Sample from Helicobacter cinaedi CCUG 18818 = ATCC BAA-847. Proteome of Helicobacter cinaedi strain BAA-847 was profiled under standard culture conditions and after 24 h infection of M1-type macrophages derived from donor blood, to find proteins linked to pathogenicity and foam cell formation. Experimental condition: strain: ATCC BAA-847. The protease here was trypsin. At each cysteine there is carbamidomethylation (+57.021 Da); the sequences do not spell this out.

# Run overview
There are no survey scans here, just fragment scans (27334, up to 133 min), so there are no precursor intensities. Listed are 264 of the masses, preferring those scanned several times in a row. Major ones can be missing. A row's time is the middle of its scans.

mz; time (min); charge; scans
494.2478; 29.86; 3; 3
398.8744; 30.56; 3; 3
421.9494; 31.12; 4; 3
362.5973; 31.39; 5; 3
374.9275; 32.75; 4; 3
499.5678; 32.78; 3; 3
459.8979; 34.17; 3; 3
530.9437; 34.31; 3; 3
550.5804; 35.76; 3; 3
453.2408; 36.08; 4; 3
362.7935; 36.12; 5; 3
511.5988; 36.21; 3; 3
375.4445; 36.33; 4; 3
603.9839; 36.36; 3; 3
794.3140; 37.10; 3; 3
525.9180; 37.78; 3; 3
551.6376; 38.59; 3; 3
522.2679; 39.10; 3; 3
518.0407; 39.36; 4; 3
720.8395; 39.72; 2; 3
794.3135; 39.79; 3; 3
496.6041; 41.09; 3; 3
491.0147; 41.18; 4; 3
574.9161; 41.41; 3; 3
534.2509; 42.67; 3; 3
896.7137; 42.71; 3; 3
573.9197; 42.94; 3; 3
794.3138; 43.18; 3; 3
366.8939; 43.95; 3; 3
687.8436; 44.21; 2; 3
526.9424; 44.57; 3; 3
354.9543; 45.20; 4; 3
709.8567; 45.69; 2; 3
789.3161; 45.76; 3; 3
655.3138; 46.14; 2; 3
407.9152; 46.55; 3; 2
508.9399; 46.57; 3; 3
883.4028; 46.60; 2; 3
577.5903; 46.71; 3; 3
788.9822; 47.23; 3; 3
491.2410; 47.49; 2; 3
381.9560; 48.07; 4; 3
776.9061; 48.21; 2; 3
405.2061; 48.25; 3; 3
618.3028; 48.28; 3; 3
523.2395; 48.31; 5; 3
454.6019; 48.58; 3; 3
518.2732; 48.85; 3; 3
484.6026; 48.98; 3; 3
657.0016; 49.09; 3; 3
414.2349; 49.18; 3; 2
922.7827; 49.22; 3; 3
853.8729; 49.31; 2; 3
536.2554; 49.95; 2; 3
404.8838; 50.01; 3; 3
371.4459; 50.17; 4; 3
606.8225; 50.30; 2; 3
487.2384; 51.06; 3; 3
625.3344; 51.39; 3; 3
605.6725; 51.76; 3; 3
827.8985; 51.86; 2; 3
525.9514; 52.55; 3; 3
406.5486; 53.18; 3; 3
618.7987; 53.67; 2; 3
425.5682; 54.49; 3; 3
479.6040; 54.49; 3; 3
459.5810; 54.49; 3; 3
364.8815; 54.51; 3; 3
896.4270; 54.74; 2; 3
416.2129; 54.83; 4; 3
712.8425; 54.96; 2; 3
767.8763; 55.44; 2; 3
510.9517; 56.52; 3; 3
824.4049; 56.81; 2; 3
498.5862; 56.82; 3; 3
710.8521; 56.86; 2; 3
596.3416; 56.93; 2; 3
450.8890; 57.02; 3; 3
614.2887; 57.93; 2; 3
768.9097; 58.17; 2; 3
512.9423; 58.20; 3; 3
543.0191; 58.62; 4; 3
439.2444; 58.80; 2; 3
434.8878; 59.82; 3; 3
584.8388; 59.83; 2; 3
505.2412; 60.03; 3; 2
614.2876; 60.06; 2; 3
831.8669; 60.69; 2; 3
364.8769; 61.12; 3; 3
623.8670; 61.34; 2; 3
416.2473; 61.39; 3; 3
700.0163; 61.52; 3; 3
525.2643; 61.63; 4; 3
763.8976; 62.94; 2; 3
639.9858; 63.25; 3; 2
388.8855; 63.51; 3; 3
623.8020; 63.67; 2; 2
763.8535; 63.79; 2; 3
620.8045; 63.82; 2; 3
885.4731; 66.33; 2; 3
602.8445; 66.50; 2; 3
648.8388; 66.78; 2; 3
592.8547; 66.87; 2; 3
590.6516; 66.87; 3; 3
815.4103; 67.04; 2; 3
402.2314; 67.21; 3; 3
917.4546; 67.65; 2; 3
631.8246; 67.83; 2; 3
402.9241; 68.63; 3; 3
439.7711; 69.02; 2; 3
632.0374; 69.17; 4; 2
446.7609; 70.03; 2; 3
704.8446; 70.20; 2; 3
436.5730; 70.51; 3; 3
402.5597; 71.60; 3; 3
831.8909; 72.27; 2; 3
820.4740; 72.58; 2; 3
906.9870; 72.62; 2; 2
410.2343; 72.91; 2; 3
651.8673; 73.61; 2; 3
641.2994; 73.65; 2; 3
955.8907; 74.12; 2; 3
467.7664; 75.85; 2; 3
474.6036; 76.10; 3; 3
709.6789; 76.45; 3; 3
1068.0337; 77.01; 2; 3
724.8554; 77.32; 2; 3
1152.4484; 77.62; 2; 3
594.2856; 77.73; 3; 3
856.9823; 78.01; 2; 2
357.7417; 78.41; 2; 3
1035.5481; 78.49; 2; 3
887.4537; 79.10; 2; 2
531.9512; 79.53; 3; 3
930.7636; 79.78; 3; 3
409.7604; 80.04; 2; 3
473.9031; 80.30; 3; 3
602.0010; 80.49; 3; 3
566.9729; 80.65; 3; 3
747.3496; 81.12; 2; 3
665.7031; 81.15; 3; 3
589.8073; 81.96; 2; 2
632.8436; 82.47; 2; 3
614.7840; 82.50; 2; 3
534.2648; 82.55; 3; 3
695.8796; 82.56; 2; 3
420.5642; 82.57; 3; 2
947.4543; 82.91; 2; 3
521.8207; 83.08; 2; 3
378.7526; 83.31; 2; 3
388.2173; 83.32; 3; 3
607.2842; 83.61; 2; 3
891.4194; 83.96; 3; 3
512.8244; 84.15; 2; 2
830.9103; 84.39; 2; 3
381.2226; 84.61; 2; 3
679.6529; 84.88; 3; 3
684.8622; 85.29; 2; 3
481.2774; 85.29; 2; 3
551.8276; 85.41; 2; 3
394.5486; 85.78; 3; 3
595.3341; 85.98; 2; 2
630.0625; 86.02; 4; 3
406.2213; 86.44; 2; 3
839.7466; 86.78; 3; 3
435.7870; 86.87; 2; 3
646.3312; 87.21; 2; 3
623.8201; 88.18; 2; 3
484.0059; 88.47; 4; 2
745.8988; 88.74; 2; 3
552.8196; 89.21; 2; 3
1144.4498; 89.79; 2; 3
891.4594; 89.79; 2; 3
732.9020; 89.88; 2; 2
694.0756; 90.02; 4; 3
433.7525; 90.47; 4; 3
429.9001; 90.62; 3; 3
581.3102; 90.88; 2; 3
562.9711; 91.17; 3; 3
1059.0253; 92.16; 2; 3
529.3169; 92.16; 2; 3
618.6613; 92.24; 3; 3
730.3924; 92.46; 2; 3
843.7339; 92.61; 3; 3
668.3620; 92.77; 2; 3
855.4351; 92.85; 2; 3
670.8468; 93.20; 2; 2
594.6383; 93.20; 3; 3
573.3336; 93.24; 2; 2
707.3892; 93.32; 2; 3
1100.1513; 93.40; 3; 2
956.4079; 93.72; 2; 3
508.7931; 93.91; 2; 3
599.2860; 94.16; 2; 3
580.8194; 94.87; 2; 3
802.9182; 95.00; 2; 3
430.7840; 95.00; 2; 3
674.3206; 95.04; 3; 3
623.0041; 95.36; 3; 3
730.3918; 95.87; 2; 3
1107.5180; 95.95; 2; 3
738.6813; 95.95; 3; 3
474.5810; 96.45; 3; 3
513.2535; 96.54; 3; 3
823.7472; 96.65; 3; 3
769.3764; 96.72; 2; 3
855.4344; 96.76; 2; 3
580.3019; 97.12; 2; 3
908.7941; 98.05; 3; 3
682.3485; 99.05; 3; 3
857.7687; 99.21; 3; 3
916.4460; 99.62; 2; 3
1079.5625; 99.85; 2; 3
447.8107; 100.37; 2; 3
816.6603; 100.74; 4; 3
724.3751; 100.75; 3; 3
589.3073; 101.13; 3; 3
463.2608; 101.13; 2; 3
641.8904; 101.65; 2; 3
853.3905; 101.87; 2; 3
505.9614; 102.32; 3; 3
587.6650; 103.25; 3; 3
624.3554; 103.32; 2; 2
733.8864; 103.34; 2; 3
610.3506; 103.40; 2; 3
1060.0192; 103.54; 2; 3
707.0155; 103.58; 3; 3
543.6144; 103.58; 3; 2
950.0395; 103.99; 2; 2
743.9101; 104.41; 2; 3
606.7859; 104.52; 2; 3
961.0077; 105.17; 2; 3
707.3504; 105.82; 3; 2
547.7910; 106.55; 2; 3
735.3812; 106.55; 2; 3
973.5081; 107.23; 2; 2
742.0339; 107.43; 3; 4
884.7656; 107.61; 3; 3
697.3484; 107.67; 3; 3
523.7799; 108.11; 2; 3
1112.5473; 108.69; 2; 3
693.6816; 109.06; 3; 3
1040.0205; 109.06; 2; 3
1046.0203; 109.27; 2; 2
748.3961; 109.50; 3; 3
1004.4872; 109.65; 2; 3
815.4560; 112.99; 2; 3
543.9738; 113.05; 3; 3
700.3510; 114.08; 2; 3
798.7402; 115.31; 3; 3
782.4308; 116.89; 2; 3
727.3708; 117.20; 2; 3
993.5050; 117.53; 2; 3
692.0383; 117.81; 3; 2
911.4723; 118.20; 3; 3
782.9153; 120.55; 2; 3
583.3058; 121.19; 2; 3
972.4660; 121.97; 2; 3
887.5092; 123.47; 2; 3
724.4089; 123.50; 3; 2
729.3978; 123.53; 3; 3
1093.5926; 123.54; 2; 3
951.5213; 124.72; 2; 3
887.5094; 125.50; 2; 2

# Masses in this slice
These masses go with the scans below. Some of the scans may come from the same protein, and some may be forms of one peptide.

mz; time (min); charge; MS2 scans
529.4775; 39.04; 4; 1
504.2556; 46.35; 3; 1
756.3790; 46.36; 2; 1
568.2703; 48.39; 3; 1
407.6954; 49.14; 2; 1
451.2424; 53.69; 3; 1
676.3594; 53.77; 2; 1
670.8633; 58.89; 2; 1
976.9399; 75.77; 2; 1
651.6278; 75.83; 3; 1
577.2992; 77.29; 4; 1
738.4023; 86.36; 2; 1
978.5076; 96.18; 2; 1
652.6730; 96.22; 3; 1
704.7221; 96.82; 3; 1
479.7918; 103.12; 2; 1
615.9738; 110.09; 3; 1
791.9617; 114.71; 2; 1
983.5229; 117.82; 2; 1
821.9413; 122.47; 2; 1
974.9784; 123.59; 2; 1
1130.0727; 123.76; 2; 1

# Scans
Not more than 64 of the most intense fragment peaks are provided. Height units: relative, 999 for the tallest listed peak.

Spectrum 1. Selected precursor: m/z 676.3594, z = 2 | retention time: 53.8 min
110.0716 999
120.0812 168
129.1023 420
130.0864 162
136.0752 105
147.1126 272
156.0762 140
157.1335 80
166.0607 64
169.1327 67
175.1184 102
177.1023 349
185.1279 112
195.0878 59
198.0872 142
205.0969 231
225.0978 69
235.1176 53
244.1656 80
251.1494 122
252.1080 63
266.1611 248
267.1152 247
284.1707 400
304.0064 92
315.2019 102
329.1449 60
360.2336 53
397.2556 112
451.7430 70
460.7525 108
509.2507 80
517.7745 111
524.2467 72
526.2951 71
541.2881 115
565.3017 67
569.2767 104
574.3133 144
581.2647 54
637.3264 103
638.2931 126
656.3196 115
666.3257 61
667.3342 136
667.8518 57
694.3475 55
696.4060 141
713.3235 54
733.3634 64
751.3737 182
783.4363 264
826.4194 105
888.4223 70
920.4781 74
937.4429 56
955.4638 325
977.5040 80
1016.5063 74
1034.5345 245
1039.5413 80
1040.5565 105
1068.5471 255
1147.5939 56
Peaks accounted for: 110.0716 -> immonium H | 120.0812 -> immonium F | 129.1023 -> y1-H2O | 130.0864 -> y1-NH3 | 147.1126 -> y1 | 177.1023 -> a2 | 195.0878 -> internal GH | 205.0969 -> b2 | 225.0978 -> internal HS | 251.1494 -> internal IH | 252.1080 -> internal GGH | 266.1611 -> y2-H2O | 284.1707 -> y2 | 397.2556 -> y3 | 451.7430 -> y8-H2O++ | 460.7525 -> y8++ | 509.2507 -> y10-NH3++ | 517.7745 -> y10++ | 526.2951 -> y4 | 541.2881 -> a6 | 565.3017 -> y11-H2O++ | 569.2767 -> b6 | 574.3133 -> y11++ | 656.3196 -> b7 | 667.8518 -> prec-NH3++ | 696.4060 -> y6 | 783.4363 -> y7 | 826.4194 -> b9 | 937.4429 -> b10-H2O | 955.4638 -> b10 | 977.5040 -> y9 | 1034.5345 -> y10 | 1040.5565 -> a11 | 1068.5471 -> b11
Proposed peptide: GFLGGHSGIEIHK
Confidence: 0.99
Protein: Aminoacyl-histidine dipeptidase (pepD, A0AAI8QH35)

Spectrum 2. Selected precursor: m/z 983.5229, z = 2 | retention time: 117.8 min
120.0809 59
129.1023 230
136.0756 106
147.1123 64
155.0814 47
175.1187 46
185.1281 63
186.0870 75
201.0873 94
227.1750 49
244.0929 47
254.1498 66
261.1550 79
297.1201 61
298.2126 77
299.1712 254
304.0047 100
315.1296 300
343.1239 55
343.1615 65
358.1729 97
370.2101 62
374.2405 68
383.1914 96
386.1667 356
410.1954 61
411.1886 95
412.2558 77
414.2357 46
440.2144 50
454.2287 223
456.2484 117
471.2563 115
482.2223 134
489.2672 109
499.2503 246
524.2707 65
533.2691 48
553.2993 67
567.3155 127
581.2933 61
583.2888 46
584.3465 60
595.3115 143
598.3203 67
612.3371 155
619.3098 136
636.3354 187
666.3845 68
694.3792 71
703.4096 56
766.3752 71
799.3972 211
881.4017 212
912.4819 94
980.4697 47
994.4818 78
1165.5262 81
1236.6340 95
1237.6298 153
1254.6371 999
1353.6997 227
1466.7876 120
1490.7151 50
Peaks accounted for: 120.0809 -> immonium F | 129.1023 -> y1-H2O | 136.0756 -> immonium Y | 147.1123 -> y1 | 185.1281 -> internal AL | 186.0870 -> internal NA | 201.0873 -> b2 | 227.1750 -> internal LL | 244.0929 -> internal EN | 261.1550 -> y2 | 297.1201 -> b3-H2O | 298.2126 -> internal ALL | 299.1712 -> internal NAL | 315.1296 -> b3 | 343.1615 -> internal DLN | 358.1729 -> a4 | 374.2405 -> y3 | 386.1667 -> b4 | 412.2558 -> internal NALL | 456.2484 -> internal PSSAL | 471.2563 -> y4-H2O | 482.2223 -> b5-NH3 | 489.2672 -> y4 | 499.2503 -> b5 | 595.3115 -> b6-NH3 | 612.3371 -> b6 | 619.3098 -> y5-NH3 | 636.3354 -> y5 | 694.3792 -> b7-NH3 | 799.3972 -> y6 | 912.4819 -> y7 | 1236.6340 -> y11-H2O | 1237.6298 -> y11-H2O M+1 | 1254.6371 -> y11 | 1353.6997 -> y12 | 1466.7876 -> y13
Proposed peptide: AENALLVPSSALYFDLNK at M+1
Confidence: 0.99
Protein: Efflux transporter, RND family, MFP subunit (HCBAA847_1008, A0AAI8QG36)

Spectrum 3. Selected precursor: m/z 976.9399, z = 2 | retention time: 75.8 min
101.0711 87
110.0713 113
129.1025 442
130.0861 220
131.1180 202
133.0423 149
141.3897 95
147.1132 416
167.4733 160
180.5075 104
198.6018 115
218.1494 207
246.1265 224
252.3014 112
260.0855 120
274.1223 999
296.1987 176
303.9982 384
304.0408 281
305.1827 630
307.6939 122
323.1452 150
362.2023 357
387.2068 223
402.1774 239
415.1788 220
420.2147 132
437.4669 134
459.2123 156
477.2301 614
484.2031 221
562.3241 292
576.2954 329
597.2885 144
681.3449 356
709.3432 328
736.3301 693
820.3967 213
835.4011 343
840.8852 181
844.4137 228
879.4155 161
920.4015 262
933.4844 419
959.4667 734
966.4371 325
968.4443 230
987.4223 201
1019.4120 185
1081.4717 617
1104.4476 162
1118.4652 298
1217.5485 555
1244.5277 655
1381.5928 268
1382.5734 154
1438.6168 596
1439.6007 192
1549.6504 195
Peaks accounted for: 101.0711 -> immonium Q | 110.0713 -> immonium H | 129.1025 -> y1-H2O | 130.0861 -> y1-NH3 | 133.0423 -> immonium C(cam) | 147.1132 -> y1 | 218.1494 -> y2 | 246.1265 -> a2 | 274.1223 -> b2 | 305.1827 -> y3 | 323.1452 -> internal QGH | 387.2068 -> b3 | 420.2147 -> y4 | 459.2123 -> y5-H2O | 477.2301 -> y5 | 576.2954 -> y6 | 709.3432 -> b6 | 736.3301 -> y7 | 835.4011 -> y8 | 920.4015 -> y16++ | 966.4371 -> y9 | 987.4223 -> b8 | 1081.4717 -> y10 | 1118.4652 -> b9 | 1217.5485 -> b10 | 1244.5277 -> y11 | 1381.5928 -> y12 | 1438.6168 -> y13 | 1549.6504 -> y14-NH3
Proposed peptide: ICLQGHYDMVCVGDSAK
Confidence: 0.99
Protein: Aminoacyl-histidine dipeptidase (pepD, A0AAI8QH35)

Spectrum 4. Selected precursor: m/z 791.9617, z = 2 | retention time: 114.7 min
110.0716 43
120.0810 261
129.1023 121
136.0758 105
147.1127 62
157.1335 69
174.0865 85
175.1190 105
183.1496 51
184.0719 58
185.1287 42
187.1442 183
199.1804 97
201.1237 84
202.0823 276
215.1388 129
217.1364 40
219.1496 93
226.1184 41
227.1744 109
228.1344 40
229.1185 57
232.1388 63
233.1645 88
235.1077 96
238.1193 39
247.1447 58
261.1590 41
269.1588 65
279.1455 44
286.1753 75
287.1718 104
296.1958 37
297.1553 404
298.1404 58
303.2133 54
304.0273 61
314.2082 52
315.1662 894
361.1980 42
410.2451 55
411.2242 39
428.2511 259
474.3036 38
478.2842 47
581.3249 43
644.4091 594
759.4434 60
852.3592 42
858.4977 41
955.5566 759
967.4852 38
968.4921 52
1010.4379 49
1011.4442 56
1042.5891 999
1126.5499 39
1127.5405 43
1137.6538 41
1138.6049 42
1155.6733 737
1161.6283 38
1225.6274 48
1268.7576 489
Peaks accounted for: 174.0865 -> a2 | 175.1190 -> y1 | 184.0719 -> b2-H2O | 199.1804 -> internal II-CO | 201.1237 -> internal SI | 202.0823 -> b2 | 227.1744 -> internal II | 287.1718 -> a3 | 296.1958 -> internal SII-H2O | 297.1553 -> b3-H2O | 298.1404 -> b3-NH3 | 314.2082 -> internal SII | 315.1662 -> b3 | 411.2242 -> b4-NH3 | 428.2511 -> b4 | 474.3036 -> y4 | 478.2842 -> y9++ | 644.4091 -> y6 | 759.4434 -> y7 | 858.4977 -> y8 | 955.5566 -> y9 | 1042.5891 -> y10 | 1137.6538 -> y11-H2O | 1155.6733 -> y11 | 1268.7576 -> y12
Proposed peptide: NSIIISPVDGIVLSR
Confidence: 0.99
Protein: Efflux transporter, RND family, MFP subunit (HCBAA847_1008, A0AAI8QG36)

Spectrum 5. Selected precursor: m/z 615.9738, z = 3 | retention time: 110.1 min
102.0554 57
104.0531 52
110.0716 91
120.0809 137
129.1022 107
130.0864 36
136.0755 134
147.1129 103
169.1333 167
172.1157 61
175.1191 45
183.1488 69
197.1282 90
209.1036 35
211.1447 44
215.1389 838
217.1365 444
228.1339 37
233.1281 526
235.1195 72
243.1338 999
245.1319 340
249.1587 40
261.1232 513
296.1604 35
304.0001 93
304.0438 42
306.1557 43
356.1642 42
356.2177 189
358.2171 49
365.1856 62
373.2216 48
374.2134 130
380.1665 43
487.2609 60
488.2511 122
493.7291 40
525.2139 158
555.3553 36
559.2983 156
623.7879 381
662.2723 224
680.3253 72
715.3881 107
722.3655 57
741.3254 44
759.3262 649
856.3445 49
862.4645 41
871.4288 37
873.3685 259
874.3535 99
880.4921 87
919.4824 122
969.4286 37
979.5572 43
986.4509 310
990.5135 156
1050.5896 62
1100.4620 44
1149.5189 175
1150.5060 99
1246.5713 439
Peaks accounted for: 102.0554 -> immonium E | 104.0531 -> immonium M | 110.0716 -> immonium H | 129.1022 -> y1-H2O | 130.0864 -> y1-NH3 | 136.0755 -> immonium Y | 147.1129 -> y1 | 183.1488 -> internal LP-CO | 211.1447 -> internal LP | 215.1389 -> a2 | 217.1365 -> internal IM-CO | 228.1339 -> internal LN | 235.1195 -> internal PH | 243.1338 -> b2 | 245.1319 -> internal IM | 261.1232 -> y2-NH3 | 356.2177 -> b3 | 358.2171 -> internal IML | 365.1856 -> y3 | 380.1665 -> y6++ | 487.2609 -> b4 | 488.2511 -> internal PYLN | 493.7291 -> y8++ | 525.2139 -> y4 | 623.7879 -> y10++ | 662.2723 -> y5 | 680.3253 -> y11++ | 722.3655 -> internal PYLNPH | 741.3254 -> y6-H2O | 759.3262 -> y6 | 856.3445 -> y7-NH3 | 873.3685 -> y7 | 969.4286 -> y8-NH3 | 986.4509 -> y8 | 1149.5189 -> y9 | 1246.5713 -> y10
Proposed peptide: LEIMLPYLNPHCSMK
Confidence: 0.99
Protein: Aminoacyl-histidine dipeptidase (pepD, A0AAI8QH35)
Probable co-eluting peptide: ELAGFGVPWTR (2+, m/z 616.83): 175.1191 -> y1 | 559.2983 -> y4 | 715.3881 -> y6 | 919.4824 -> y8 | 990.5135 -> y9

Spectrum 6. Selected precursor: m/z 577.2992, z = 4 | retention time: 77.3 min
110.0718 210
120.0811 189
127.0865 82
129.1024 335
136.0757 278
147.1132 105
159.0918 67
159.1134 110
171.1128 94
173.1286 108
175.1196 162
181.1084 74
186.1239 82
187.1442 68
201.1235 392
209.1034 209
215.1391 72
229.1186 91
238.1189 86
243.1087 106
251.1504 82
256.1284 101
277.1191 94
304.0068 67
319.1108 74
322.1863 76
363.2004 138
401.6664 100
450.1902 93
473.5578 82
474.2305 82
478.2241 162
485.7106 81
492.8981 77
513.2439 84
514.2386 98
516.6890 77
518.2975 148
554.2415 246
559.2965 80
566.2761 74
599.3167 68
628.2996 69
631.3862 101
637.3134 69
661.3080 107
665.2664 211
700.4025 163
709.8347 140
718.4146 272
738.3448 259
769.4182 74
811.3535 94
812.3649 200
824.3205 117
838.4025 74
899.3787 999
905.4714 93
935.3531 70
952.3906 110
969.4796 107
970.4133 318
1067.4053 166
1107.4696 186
Peaks accounted for: 110.0718 -> immonium H | 120.0811 -> immonium F | 171.1128 -> internal IG | 173.1286 -> internal LS-CO | 175.1196 -> y1 | 181.1084 -> internal HA-CO | 187.1442 -> internal TI-CO | 201.1235 -> internal LS | 209.1034 -> internal HA | 215.1391 -> internal TI | 238.1189 -> internal GPT-H2O | 251.1504 -> internal IH | 256.1284 -> internal GPT | 277.1191 -> internal FE | 322.1863 -> internal IHA | 401.6664 -> y6++ | 450.1902 -> y7++ | 473.5578 -> y12+++ | 485.7106 -> y8++ | 518.2975 -> b4 | 554.2415 -> y9++ | 631.3862 -> b5 | 661.3080 -> y11++ | 665.2664 -> y5 | 700.4025 -> b6-H2O | 709.8347 -> y12++ | 718.4146 -> b6 | 738.3448 -> y13++ | 838.4025 -> y15++ | 899.3787 -> y7 | 970.4133 -> y8 | 1107.4696 -> y9
Proposed peptide: KFEILSIGPTIHAPHSCNER
Confidence: 0.99
Protein: Aminoacyl-histidine dipeptidase (pepD, A0AAI8QH35)

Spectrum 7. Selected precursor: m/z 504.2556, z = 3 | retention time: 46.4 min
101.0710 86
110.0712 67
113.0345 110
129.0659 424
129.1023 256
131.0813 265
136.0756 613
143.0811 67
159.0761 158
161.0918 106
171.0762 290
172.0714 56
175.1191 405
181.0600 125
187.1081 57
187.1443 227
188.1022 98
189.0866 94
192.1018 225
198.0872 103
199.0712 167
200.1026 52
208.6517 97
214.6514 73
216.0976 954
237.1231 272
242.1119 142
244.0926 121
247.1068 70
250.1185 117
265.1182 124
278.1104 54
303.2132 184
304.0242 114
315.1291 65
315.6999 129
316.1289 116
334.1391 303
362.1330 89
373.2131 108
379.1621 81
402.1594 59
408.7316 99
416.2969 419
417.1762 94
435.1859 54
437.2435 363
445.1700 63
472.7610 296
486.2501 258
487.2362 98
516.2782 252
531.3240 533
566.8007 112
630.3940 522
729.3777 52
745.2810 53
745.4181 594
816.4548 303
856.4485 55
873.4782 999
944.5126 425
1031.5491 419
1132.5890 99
Peaks accounted for: 101.0710 -> internal AG-CO | 129.0659 -> internal AG | 131.0813 -> internal SA-CO | 136.0756 -> immonium Y | 159.0761 -> internal SA | 161.0918 -> internal TS-CO | 171.0762 -> internal TS-H2O | 175.1191 -> y1 | 188.1022 -> a2 | 189.0866 -> internal TS | 198.0872 -> b2-H2O | 199.0712 -> b2-NH3 | 200.1026 -> internal AGA | 208.6517 -> y3++ | 216.0976 -> b2 | 237.1231 -> internal YT-CO | 244.0926 -> internal GAD | 247.1068 -> internal YT-H2O | 265.1182 -> internal YT | 303.2132 -> y2 | 315.1291 -> internal AGAD | 315.6999 -> y5++ | 362.1330 -> b3-NH3 | 373.2131 -> y6++ | 379.1621 -> b3 | 408.7316 -> y7++ | 416.2969 -> y3 | 437.2435 -> y8++ | 472.7610 -> y9++ | 516.2782 -> y10++ | 531.3240 -> y4 | 566.8007 -> y11++ | 630.3940 -> y5 | 745.4181 -> y6 | 816.4548 -> y7 | 856.4485 -> y8-NH3 | 873.4782 -> y8 | 944.5126 -> y9 | 1031.5491 -> y10 | 1132.5890 -> y11
Proposed peptide: TNYTSAGADVDIKR
Confidence: 0.99
Protein: Efflux transporter, RND family, MFP subunit (HCBAA847_1008, A0AAI8QG36)

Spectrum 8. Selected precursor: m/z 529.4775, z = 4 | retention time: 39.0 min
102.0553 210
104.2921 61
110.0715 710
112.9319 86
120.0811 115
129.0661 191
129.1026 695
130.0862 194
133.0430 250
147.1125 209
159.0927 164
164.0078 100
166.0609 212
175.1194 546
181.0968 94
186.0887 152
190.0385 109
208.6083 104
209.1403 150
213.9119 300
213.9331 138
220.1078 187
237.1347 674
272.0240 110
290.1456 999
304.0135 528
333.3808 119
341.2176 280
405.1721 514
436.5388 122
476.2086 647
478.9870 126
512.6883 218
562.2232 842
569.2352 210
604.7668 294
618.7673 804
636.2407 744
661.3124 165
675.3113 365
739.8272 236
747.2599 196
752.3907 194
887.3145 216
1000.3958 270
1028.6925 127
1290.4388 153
Peaks accounted for: nothing assigned
Proposed peptide: no confident match

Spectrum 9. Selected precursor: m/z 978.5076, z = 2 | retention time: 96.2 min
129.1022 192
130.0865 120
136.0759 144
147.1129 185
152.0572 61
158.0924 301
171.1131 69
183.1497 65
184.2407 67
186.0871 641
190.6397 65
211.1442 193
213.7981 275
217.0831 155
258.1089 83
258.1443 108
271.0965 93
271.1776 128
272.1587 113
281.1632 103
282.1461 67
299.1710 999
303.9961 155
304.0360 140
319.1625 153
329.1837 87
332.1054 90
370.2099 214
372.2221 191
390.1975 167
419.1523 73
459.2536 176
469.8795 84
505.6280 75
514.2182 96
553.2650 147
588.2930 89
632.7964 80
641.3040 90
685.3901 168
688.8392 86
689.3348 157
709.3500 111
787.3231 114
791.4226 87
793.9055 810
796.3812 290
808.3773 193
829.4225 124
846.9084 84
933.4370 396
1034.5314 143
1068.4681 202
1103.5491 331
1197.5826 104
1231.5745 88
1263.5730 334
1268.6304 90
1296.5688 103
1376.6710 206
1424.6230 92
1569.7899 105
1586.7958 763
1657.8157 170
Peaks accounted for: 129.1022 -> y1-H2O | 130.0865 -> y1-NH3 | 136.0759 -> immonium Y | 147.1129 -> y1 | 158.0924 -> a2 | 171.1131 -> internal GI | 183.1497 -> internal PL-CO | 186.0871 -> b2 | 211.1442 -> internal PL | 271.1776 -> a3 | 281.1632 -> b3-H2O | 282.1461 -> b3-NH3 | 299.1710 -> b3 | 319.1625 -> y3 | 370.2099 -> b4 | 390.1975 -> y4 | 553.2650 -> y5 | 688.8392 -> y13++ | 709.3500 -> y7 | 793.9055 -> y15++ | 796.3812 -> y8 | 829.4225 -> y16++ | 933.4370 -> y9 | 1103.5491 -> y11 | 1263.5730 -> y12 | 1376.6710 -> y13 | 1569.7899 -> y15-NH3 | 1586.7958 -> y15 | 1657.8157 -> y16
Proposed peptide: NAIAPLLCGIHSGVYAGDK
Confidence: 0.99
Protein: Aminoacyl-histidine dipeptidase (pepD, A0AAI8QH35)

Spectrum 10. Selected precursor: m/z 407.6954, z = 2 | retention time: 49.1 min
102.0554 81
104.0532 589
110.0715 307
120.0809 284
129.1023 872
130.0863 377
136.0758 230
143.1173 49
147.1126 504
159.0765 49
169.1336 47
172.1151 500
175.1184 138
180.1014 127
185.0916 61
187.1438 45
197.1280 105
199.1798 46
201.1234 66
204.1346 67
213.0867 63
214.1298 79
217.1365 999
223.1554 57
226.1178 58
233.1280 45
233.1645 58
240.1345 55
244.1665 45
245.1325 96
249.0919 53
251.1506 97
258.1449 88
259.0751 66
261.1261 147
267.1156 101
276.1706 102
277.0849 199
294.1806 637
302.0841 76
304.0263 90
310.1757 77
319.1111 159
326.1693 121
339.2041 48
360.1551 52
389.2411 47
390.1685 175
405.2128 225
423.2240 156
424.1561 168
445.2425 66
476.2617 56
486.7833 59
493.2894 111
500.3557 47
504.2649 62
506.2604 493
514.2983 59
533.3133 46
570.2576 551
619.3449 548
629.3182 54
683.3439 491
Peaks accounted for: nothing assigned
Proposed peptide: no peptide assigned

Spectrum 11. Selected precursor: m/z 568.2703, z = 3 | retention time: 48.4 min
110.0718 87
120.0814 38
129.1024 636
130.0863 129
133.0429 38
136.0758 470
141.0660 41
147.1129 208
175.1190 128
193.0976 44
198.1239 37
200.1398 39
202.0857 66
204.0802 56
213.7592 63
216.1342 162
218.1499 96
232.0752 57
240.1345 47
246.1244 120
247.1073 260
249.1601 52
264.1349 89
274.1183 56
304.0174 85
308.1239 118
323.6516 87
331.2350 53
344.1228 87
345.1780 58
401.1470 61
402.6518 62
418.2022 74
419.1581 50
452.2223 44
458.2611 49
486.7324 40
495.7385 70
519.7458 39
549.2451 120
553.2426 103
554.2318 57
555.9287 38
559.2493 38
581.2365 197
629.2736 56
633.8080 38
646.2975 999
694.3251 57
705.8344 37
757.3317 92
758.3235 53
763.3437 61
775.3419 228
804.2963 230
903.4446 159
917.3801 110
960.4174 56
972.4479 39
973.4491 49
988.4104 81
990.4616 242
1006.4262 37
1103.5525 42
Peaks accounted for: nothing assigned
Proposed peptide: not identified

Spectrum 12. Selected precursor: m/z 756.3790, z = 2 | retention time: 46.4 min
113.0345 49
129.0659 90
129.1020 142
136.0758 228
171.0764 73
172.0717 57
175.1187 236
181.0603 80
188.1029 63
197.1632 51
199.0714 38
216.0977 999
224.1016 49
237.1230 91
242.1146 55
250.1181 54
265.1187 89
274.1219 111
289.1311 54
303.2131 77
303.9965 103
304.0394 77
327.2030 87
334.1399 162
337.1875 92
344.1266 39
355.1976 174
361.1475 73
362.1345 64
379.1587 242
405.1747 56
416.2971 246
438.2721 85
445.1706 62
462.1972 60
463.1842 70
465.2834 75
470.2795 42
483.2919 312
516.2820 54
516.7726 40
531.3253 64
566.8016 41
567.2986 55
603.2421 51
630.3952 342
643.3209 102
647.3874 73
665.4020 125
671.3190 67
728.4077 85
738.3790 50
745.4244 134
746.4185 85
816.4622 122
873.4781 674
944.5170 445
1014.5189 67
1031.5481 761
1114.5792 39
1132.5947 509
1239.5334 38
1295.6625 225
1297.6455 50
Peaks accounted for: 129.0659 -> internal AG | 136.0758 -> immonium Y | 175.1187 -> y1 | 188.1029 -> a2 | 199.0714 -> b2-NH3 | 216.0977 -> b2 | 237.1230 -> internal YT-CO | 265.1187 -> internal YT | 303.2131 -> y2 | 361.1475 -> b3-H2O | 362.1345 -> b3-NH3 | 379.1587 -> b3 | 416.2971 -> y3 | 462.1972 -> b4-H2O | 463.1842 -> b4-NH3 | 516.2820 -> y10++ | 531.3253 -> y4 | 566.8016 -> y11++ | 567.2986 -> y11++ M+1 | 630.3952 -> y5 | 745.4244 -> y6 | 816.4622 -> y7 | 873.4781 -> y8 | 944.5170 -> y9 | 1014.5189 -> y10-NH3 | 1031.5481 -> y10 | 1114.5792 -> y11-H2O | 1132.5947 -> y11 | 1295.6625 -> y12
Proposed peptide: TNYTSAGADVDIKR at M+1
Confidence: 0.99
Protein: Efflux transporter, RND family, MFP subunit (HCBAA847_1008, A0AAI8QG36)

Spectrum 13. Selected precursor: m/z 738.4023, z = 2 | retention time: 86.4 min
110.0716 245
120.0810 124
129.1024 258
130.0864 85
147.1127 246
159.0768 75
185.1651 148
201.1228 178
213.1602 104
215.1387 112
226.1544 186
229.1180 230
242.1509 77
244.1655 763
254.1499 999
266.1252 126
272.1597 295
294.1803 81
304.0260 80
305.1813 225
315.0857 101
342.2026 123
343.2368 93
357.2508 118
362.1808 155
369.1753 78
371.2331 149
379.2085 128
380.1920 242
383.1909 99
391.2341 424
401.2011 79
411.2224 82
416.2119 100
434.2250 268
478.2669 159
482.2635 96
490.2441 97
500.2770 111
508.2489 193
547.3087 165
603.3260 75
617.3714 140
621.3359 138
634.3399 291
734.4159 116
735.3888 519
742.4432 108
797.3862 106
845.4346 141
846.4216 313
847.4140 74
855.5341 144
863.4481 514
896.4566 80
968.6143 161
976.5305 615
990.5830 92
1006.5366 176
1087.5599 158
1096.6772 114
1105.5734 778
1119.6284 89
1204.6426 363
Peaks accounted for: 129.1024 -> y1-H2O | 130.0864 -> y1-NH3 | 147.1127 -> y1 | 159.0768 -> b2 | 185.1651 -> internal IV-CO | 201.1228 -> y2-NH3 | 213.1602 -> internal IV | 229.1180 -> internal VE | 242.1509 -> internal IQ | 244.1655 -> a3 | 254.1499 -> b3-H2O | 272.1597 -> b3 | 305.1813 -> y3 | 342.2026 -> internal IVE | 343.2368 -> a4 | 371.2331 -> b4 | 401.2011 -> internal IESA | 416.2119 -> y4-H2O | 434.2250 -> y4 | 482.2635 -> b5-H2O | 500.2770 -> b5 | 547.3087 -> y5 | 634.3399 -> y6 | 735.3888 -> y7 | 845.4346 -> y8-H2O | 846.4216 -> y8-NH3 | 863.4481 -> y8 | 976.5305 -> y9 | 1087.5599 -> y10-H2O | 1105.5734 -> y10 | 1204.6426 -> y11
Proposed peptide: ASIVEIQTSIESAK
Confidence: 0.99
Protein: Efflux transporter, RND family, MFP subunit (HCBAA847_1008, A0AAI8QG36)
Probable co-eluting peptide: EIHQILSQGLLPK (2+, m/z 738.43): 357.2508 -> y3 | 380.1920 -> b3 | 508.2489 -> b4 | 621.3359 -> b5 | 734.4159 -> b6 | 742.4432 -> y7 | 855.5341 -> y8 | 968.6143 -> y9 | 1006.5366 -> b9 | 1096.6772 -> y10

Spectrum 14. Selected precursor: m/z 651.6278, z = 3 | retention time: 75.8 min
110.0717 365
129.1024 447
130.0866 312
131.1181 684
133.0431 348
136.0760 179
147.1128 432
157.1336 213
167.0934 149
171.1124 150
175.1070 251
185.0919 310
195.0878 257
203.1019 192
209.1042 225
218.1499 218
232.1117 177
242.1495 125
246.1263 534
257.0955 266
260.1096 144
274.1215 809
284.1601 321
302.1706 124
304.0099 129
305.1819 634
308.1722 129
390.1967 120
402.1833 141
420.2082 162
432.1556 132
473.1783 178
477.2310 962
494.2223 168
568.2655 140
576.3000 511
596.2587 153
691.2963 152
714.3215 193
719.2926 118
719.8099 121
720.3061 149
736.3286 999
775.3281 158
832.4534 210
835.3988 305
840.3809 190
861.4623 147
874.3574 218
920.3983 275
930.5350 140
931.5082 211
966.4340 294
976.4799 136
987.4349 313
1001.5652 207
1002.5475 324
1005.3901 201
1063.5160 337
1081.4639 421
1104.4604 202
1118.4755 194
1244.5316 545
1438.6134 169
The same neutral mass as scan 3, in a different charge state and at about the same time. The peaks in common include that scan's y6, y7, y8, y9, y10, y11, y13 and y16++.
Peaks accounted for: 110.0717 -> immonium H | 129.1024 -> y1-H2O | 130.0866 -> y1-NH3 | 133.0431 -> immonium C(cam) | 136.0760 -> immonium Y | 147.1128 -> y1 | 167.0934 -> internal GH-CO | 195.0878 -> internal GH | 218.1499 -> y2 | 242.1495 -> internal LQ | 246.1263 -> a2 | 274.1215 -> b2 | 305.1819 -> y3 | 402.1833 -> internal CLQ | 420.2082 -> y4 | 432.1556 -> internal CVGD | 473.1783 -> internal GHYD | 477.2310 -> y5 | 494.2223 -> b8++ | 576.3000 -> y6 | 691.2963 -> y12++ | 719.8099 -> y13++ | 720.3061 -> y13++ M+1 | 736.3286 -> y7 | 775.3281 -> y14-NH3++ | 835.3988 -> y8 | 840.3809 -> y15++ | 920.3983 -> y16++ | 966.4340 -> y9 | 987.4349 -> b8 | 1081.4639 -> y10 | 1118.4755 -> b9 | 1244.5316 -> y11 | 1438.6134 -> y13
Proposed peptide: ICLQGHYDMVCVGDSAK
Confidence: 0.99
Protein: Aminoacyl-histidine dipeptidase (pepD, A0AAI8QH35)

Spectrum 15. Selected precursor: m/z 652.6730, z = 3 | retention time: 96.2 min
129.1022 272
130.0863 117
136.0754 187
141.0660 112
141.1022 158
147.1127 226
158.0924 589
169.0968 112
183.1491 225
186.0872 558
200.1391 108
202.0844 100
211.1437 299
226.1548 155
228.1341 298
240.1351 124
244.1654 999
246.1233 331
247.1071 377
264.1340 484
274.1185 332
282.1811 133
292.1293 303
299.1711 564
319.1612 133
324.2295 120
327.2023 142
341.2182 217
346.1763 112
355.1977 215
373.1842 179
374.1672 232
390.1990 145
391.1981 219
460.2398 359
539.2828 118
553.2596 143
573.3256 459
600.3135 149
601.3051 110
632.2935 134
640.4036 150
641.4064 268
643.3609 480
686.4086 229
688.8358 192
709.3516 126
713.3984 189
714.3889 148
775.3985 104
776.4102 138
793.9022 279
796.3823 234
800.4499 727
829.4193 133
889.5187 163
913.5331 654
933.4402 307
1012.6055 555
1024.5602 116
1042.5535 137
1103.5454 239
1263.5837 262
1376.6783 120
Same neutral mass as scan 9, at another charge and at about the same time. Recurring here: that scan's y7, y8, y9, y11, y12, y13++, y15++ and y16++.
Peaks accounted for: 129.1022 -> y1-H2O | 130.0863 -> y1-NH3 | 136.0754 -> immonium Y | 147.1127 -> y1 | 158.0924 -> a2 | 186.0872 -> b2 | 282.1811 -> internal IAP | 292.1293 -> internal YAG | 299.1711 -> b3 | 319.1612 -> y3 | 324.2295 -> internal PLL | 346.1763 -> y7-H2O++ | 390.1990 -> y4 | 391.1981 -> internal GVYA | 553.2596 -> y5 | 632.2935 -> y12++ | 688.8358 -> y13++ | 709.3516 -> y7 | 775.3985 -> b15-NH3++ | 793.9022 -> y15++ | 796.3823 -> y8 | 829.4193 -> y16++ | 933.4402 -> y9 | 1103.5454 -> y11 | 1263.5837 -> y12
Proposed peptide: NAIAPLLCGIHSGVYAGDK
Confidence: 0.99
Protein: Aminoacyl-histidine dipeptidase (pepD, A0AAI8QH35)

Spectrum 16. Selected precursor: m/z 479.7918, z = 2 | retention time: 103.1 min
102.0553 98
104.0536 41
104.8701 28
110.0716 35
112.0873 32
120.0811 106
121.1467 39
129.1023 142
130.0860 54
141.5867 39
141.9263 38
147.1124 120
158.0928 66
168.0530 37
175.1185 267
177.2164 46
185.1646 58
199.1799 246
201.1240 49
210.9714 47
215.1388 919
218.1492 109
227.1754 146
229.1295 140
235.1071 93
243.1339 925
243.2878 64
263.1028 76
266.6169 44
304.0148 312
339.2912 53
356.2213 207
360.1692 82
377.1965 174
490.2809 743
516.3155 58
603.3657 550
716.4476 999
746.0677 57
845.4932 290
Peaks accounted for: 102.0553 -> immonium E | 104.0536 -> immonium M | 112.0873 -> immonium R-NH3 | 158.0928 -> y1-NH3 | 175.1185 -> y1 | 199.1799 -> internal LI-CO | 215.1388 -> a2 | 227.1754 -> internal LI | 229.1295 -> y2-NH3 | 243.1339 -> b2 | 356.2213 -> b3 | 360.1692 -> y3-NH3 | 377.1965 -> y3 | 490.2809 -> y4 | 603.3657 -> y5 | 716.4476 -> y6 | 845.4932 -> y7
Proposed peptide: LELILMAR
Confidence: 0.99
Protein: Aminoacyl-histidine dipeptidase (pepD, A0AAI8QH35)

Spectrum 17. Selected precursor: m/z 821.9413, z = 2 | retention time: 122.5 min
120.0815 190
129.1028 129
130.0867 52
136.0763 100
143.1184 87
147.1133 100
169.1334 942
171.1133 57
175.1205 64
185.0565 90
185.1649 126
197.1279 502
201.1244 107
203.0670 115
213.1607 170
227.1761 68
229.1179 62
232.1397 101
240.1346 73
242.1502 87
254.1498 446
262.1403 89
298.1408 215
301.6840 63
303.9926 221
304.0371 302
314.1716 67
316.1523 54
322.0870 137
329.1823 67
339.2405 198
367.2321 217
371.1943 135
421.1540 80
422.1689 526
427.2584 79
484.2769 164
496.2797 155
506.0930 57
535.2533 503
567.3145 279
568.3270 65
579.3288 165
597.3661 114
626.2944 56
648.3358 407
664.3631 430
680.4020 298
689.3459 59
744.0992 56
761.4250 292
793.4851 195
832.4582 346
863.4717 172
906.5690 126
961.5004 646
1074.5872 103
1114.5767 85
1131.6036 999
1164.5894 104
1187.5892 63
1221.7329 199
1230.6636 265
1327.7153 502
Peaks accounted for: 129.1028 -> y1-H2O | 130.0867 -> y1-NH3 | 143.1184 -> internal GL-CO | 147.1133 -> y1 | 169.1334 -> internal PV-CO | 171.1133 -> internal GL | 185.0565 -> b2-H2O | 197.1279 -> internal PV | 201.1244 -> internal SI | 203.0670 -> b2 | 227.1761 -> internal II | 254.1498 -> internal PVG | 262.1403 -> y2 | 298.1408 -> b3-H2O | 314.1716 -> internal LEA | 316.1523 -> b3 | 367.2321 -> internal IPVG | 371.1943 -> internal GLEA | 422.1689 -> y3 | 535.2533 -> y4 | 567.3145 -> internal PVGLEA | 648.3358 -> y5 | 664.3631 -> y12++ | 761.4250 -> y6 | 832.4582 -> y7 | 961.5004 -> y8 | 1074.5872 -> y9 | 1114.5767 -> y10-NH3 | 1131.6036 -> y10 | 1221.7329 -> b12 | 1230.6636 -> y11 | 1327.7153 -> y12
Proposed peptide: N[Deamidated]SIPVGLEAIIICDK
Confidence: 0.98
Protein: Aminoacyl-histidine dipeptidase (pepD, A0AAI8QH35)

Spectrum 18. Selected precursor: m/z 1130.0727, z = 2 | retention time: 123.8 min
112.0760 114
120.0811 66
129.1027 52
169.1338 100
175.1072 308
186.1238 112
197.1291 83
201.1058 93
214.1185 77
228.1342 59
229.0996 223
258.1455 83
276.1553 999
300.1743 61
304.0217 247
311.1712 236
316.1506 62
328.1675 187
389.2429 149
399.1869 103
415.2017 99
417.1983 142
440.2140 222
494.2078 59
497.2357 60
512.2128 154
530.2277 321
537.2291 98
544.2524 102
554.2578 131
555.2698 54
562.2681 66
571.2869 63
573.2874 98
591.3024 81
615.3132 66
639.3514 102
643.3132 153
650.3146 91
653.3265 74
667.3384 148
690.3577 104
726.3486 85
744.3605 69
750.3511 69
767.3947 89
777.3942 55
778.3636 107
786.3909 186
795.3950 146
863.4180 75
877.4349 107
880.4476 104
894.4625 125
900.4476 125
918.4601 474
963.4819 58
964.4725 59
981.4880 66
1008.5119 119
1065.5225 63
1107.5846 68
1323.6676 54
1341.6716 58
Peaks accounted for: nothing assigned
Proposed peptide: none found

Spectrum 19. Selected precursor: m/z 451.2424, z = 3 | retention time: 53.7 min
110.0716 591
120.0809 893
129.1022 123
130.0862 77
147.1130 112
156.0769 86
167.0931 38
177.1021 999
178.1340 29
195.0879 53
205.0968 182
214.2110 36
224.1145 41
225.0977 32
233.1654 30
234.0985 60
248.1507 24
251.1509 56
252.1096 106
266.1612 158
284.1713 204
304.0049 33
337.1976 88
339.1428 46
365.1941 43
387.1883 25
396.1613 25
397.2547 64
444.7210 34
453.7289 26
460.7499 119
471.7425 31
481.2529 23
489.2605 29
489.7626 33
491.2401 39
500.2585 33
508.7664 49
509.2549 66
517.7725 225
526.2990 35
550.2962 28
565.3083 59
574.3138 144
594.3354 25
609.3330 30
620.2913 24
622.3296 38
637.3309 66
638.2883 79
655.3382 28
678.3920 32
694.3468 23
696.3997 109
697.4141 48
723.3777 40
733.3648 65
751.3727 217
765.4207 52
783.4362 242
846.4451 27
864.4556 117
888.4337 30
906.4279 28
Same neutral mass as scan 1, at another charge and at about the same time. Shared peaks include that scan's y2, y3, y4, y6, y7, y8++, y10++ and y11++.
Peaks accounted for: 110.0716 -> immonium H | 120.0809 -> immonium F | 129.1022 -> y1-H2O | 130.0862 -> y1-NH3 | 147.1130 -> y1 | 167.0931 -> internal GH-CO | 177.1021 -> a2 | 195.0879 -> internal GH | 205.0968 -> b2 | 225.0977 -> internal HS | 251.1509 -> internal IH | 252.1096 -> internal GGH | 266.1612 -> y2-H2O | 284.1713 -> y2 | 339.1428 -> internal GGHS | 365.1941 -> internal LGGH | 387.1883 -> internal SGIE | 397.2547 -> y3 | 460.7499 -> y8++ | 489.2605 -> y9++ | 489.7626 -> y9++ M+1 | 508.7664 -> y10-H2O++ | 509.2549 -> y10-NH3++ | 517.7725 -> y10++ | 526.2990 -> y4 | 565.3083 -> y11-H2O++ | 574.3138 -> y11++ | 678.3920 -> y6-H2O | 696.3997 -> y6 | 765.4207 -> y7-H2O | 783.4362 -> y7
Proposed peptide: GFLGGHSGIEIHK
Confidence: 0.99
Protein: Aminoacyl-histidine dipeptidase (pepD, A0AAI8QH35)

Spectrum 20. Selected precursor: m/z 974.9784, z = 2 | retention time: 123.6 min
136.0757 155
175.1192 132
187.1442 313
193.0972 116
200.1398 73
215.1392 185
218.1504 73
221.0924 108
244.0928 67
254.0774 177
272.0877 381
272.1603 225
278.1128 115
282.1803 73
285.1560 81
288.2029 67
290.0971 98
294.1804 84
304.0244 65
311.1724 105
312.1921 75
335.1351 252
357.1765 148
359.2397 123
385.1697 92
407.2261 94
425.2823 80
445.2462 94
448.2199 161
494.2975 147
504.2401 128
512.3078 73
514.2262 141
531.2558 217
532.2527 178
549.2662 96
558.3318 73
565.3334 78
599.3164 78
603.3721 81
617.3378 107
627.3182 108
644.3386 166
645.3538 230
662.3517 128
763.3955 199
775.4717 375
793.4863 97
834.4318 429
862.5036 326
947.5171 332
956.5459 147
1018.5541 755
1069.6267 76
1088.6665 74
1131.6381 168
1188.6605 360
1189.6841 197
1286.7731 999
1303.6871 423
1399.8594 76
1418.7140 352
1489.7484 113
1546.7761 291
Peaks accounted for: 175.1192 -> y1 | 244.0928 -> internal GAD | 272.0877 -> b3-H2O | 288.2029 -> y2 | 290.0971 -> b3 | 357.1765 -> internal LGAD | 359.2397 -> y3 | 385.1697 -> b4-H2O | 763.3955 -> y6 | 834.4318 -> y7 | 947.5171 -> y8 | 1018.5541 -> y9 | 1131.6381 -> y10 | 1188.6605 -> y11 | 1303.6871 -> y12 | 1418.7140 -> y13 | 1489.7484 -> y14 | 1546.7761 -> y15
Proposed peptide: DSSLGADN[Deamidated]GIALACMLALR
Confidence: 0.99
Protein: Aminoacyl-histidine dipeptidase (pepD, A0AAI8QH35)

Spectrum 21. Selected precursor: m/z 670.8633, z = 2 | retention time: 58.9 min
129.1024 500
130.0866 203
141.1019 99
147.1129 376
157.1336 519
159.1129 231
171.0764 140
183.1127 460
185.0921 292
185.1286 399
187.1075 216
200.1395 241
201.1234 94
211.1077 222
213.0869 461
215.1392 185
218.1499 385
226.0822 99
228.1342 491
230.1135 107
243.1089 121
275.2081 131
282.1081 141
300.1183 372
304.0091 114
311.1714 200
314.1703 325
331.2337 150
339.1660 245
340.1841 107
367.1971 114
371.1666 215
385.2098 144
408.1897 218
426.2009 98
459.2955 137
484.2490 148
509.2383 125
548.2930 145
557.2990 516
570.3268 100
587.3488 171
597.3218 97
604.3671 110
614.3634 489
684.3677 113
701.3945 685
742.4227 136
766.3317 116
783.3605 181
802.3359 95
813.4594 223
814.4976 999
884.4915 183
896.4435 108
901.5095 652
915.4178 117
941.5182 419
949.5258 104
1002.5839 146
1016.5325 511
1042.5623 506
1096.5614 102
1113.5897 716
Peaks accounted for: 129.1024 -> y1-H2O | 130.0866 -> y1-NH3 | 147.1129 -> y1 | 200.1395 -> a2 | 201.1234 -> y2-NH3 | 211.1077 -> b2-NH3 | 218.1499 -> y2 | 228.1342 -> b2 | 282.1081 -> internal PDS-H2O | 300.1183 -> internal PDS | 331.2337 -> y3 | 371.1666 -> internal NQQ | 459.2955 -> y4 | 484.2490 -> internal INQQ | 509.2383 -> b5-H2O | 548.2930 -> y10-H2O++ | 557.2990 -> y10++ | 570.3268 -> y5-NH3 | 587.3488 -> y5 | 684.3677 -> y6-NH3 | 701.3945 -> y6 | 884.4915 -> y8-NH3 | 901.5095 -> y8 | 1016.5325 -> y9 | 1096.5614 -> y10-NH3 | 1113.5897 -> y10
Proposed peptide: INPDSINQQIAK
Confidence: 0.99
Protein: Efflux transporter, RND family, MFP subunit (HCBAA847_1008, A0AAI8QG36)

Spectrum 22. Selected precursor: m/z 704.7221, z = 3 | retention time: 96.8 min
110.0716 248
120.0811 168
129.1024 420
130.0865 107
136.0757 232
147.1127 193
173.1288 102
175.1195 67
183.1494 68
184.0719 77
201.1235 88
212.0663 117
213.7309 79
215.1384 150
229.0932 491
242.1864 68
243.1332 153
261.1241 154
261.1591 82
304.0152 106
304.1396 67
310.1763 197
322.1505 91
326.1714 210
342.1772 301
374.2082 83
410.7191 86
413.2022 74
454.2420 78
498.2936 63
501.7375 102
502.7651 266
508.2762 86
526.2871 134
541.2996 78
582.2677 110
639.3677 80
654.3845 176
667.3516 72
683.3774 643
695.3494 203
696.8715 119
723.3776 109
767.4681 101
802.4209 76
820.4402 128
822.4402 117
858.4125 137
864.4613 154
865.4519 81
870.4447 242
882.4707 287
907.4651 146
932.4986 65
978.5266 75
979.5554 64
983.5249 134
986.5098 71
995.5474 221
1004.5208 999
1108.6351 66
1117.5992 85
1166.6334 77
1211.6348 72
Peaks accounted for: 110.0716 -> immonium H | 129.1024 -> y1-H2O | 130.0865 -> y1-NH3 | 136.0757 -> immonium Y | 147.1127 -> y1 | 173.1288 -> internal SL-CO | 201.1235 -> internal SL | 212.0663 -> b2-NH3 | 229.0932 -> b2 | 242.1864 -> internal LK | 261.1241 -> internal PY | 304.1396 -> internal PSH-H2O | 310.1763 -> y2 | 322.1505 -> internal PSH | 326.1714 -> internal PLD | 342.1772 -> b3 | 374.2082 -> internal PYI | 410.7191 -> y6++ | 413.2022 -> internal PLDS | 454.2420 -> y7++ | 502.7651 -> y8++ | 526.2871 -> internal PLDSL | 582.2677 -> internal PSHPY | 639.3677 -> internal PLDSLL | 683.3774 -> y5 | 695.3494 -> internal PSHPYI | 820.4402 -> y6 | 864.4613 -> b8-H2O | 865.4519 -> b8-NH3 | 882.4707 -> b8 | 907.4651 -> y7 | 978.5266 -> b9-NH3 | 983.5249 -> b17++ | 986.5098 -> y8-H2O | 995.5474 -> b9 | 1004.5208 -> y8 | 1108.6351 -> b10 | 1117.5992 -> y9
Proposed peptide: NNLKPLDSLLPSHPYIYK
Confidence: 0.99
Protein: Aminoacyl-histidine dipeptidase (pepD, A0AAI8QH35)

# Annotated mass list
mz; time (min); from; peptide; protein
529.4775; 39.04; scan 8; not assigned; -
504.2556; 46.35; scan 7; TNYTSAGADVDIKR; Efflux transporter, RND family, MFP subunit (A0AAI8QG36)
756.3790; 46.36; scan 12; TNYTSAGADVDIKR at M+1; Efflux transporter, RND family, MFP subunit (A0AAI8QG36)
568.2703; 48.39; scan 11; not assigned; -
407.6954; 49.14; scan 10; not assigned; -
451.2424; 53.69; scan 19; GFLGGHSGIEIHK; pepD
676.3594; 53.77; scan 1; GFLGGHSGIEIHK; pepD
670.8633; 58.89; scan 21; INPDSINQQIAK; Efflux transporter, RND family, MFP subunit (A0AAI8QG36)
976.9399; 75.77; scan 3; ICLQGHYDMVCVGDSAK; pepD
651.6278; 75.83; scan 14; ICLQGHYDMVCVGDSAK; pepD
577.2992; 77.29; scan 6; KFEILSIGPTIHAPHSCNER; pepD
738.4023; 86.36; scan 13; ASIVEIQTSIESAK; Efflux transporter, RND family, MFP subunit (A0AAI8QG36)
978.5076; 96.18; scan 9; NAIAPLLCGIHSGVYAGDK; pepD
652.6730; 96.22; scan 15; NAIAPLLCGIHSGVYAGDK; pepD
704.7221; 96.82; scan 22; NNLKPLDSLLPSHPYIYK; pepD
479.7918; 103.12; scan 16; LELILMAR; pepD
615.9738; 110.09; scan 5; LEIMLPYLNPHCSMK; pepD
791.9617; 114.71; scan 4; NSIIISPVDGIVLSR; Efflux transporter, RND family, MFP subunit (A0AAI8QG36)
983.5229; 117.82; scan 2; AENALLVPSSALYFDLNK at M+1; Efflux transporter, RND family, MFP subunit (A0AAI8QG36)
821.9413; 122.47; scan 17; N[Deamidated]SIPVGLEAIIICDK; pepD
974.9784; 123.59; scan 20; DSSLGADN[Deamidated]GIALACMLALR; pepD
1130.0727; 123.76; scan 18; not assigned; -

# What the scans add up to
- Scans 1, 3, 5, 6, 9, 14, 15, 16, 17, 19, 20 and 22: 9 peptides of Aminoacyl-histidine dipeptidase (pepD, A0AAI8QH35). These scans cover residues 60-76, 93-111, 171-188, 193-205, 235-249, 283-301, 320-327, 341-355 and 414-433 of its 455 residues.
- Scans 2, 4, 7, 12, 13 and 21: 5 peptides of Efflux transporter, RND family, MFP subunit (HCBAA847_1008, A0AAI8QG36). These scans cover residues 104-115, 166-193, 198-212 and 333-350 of its 433 residues.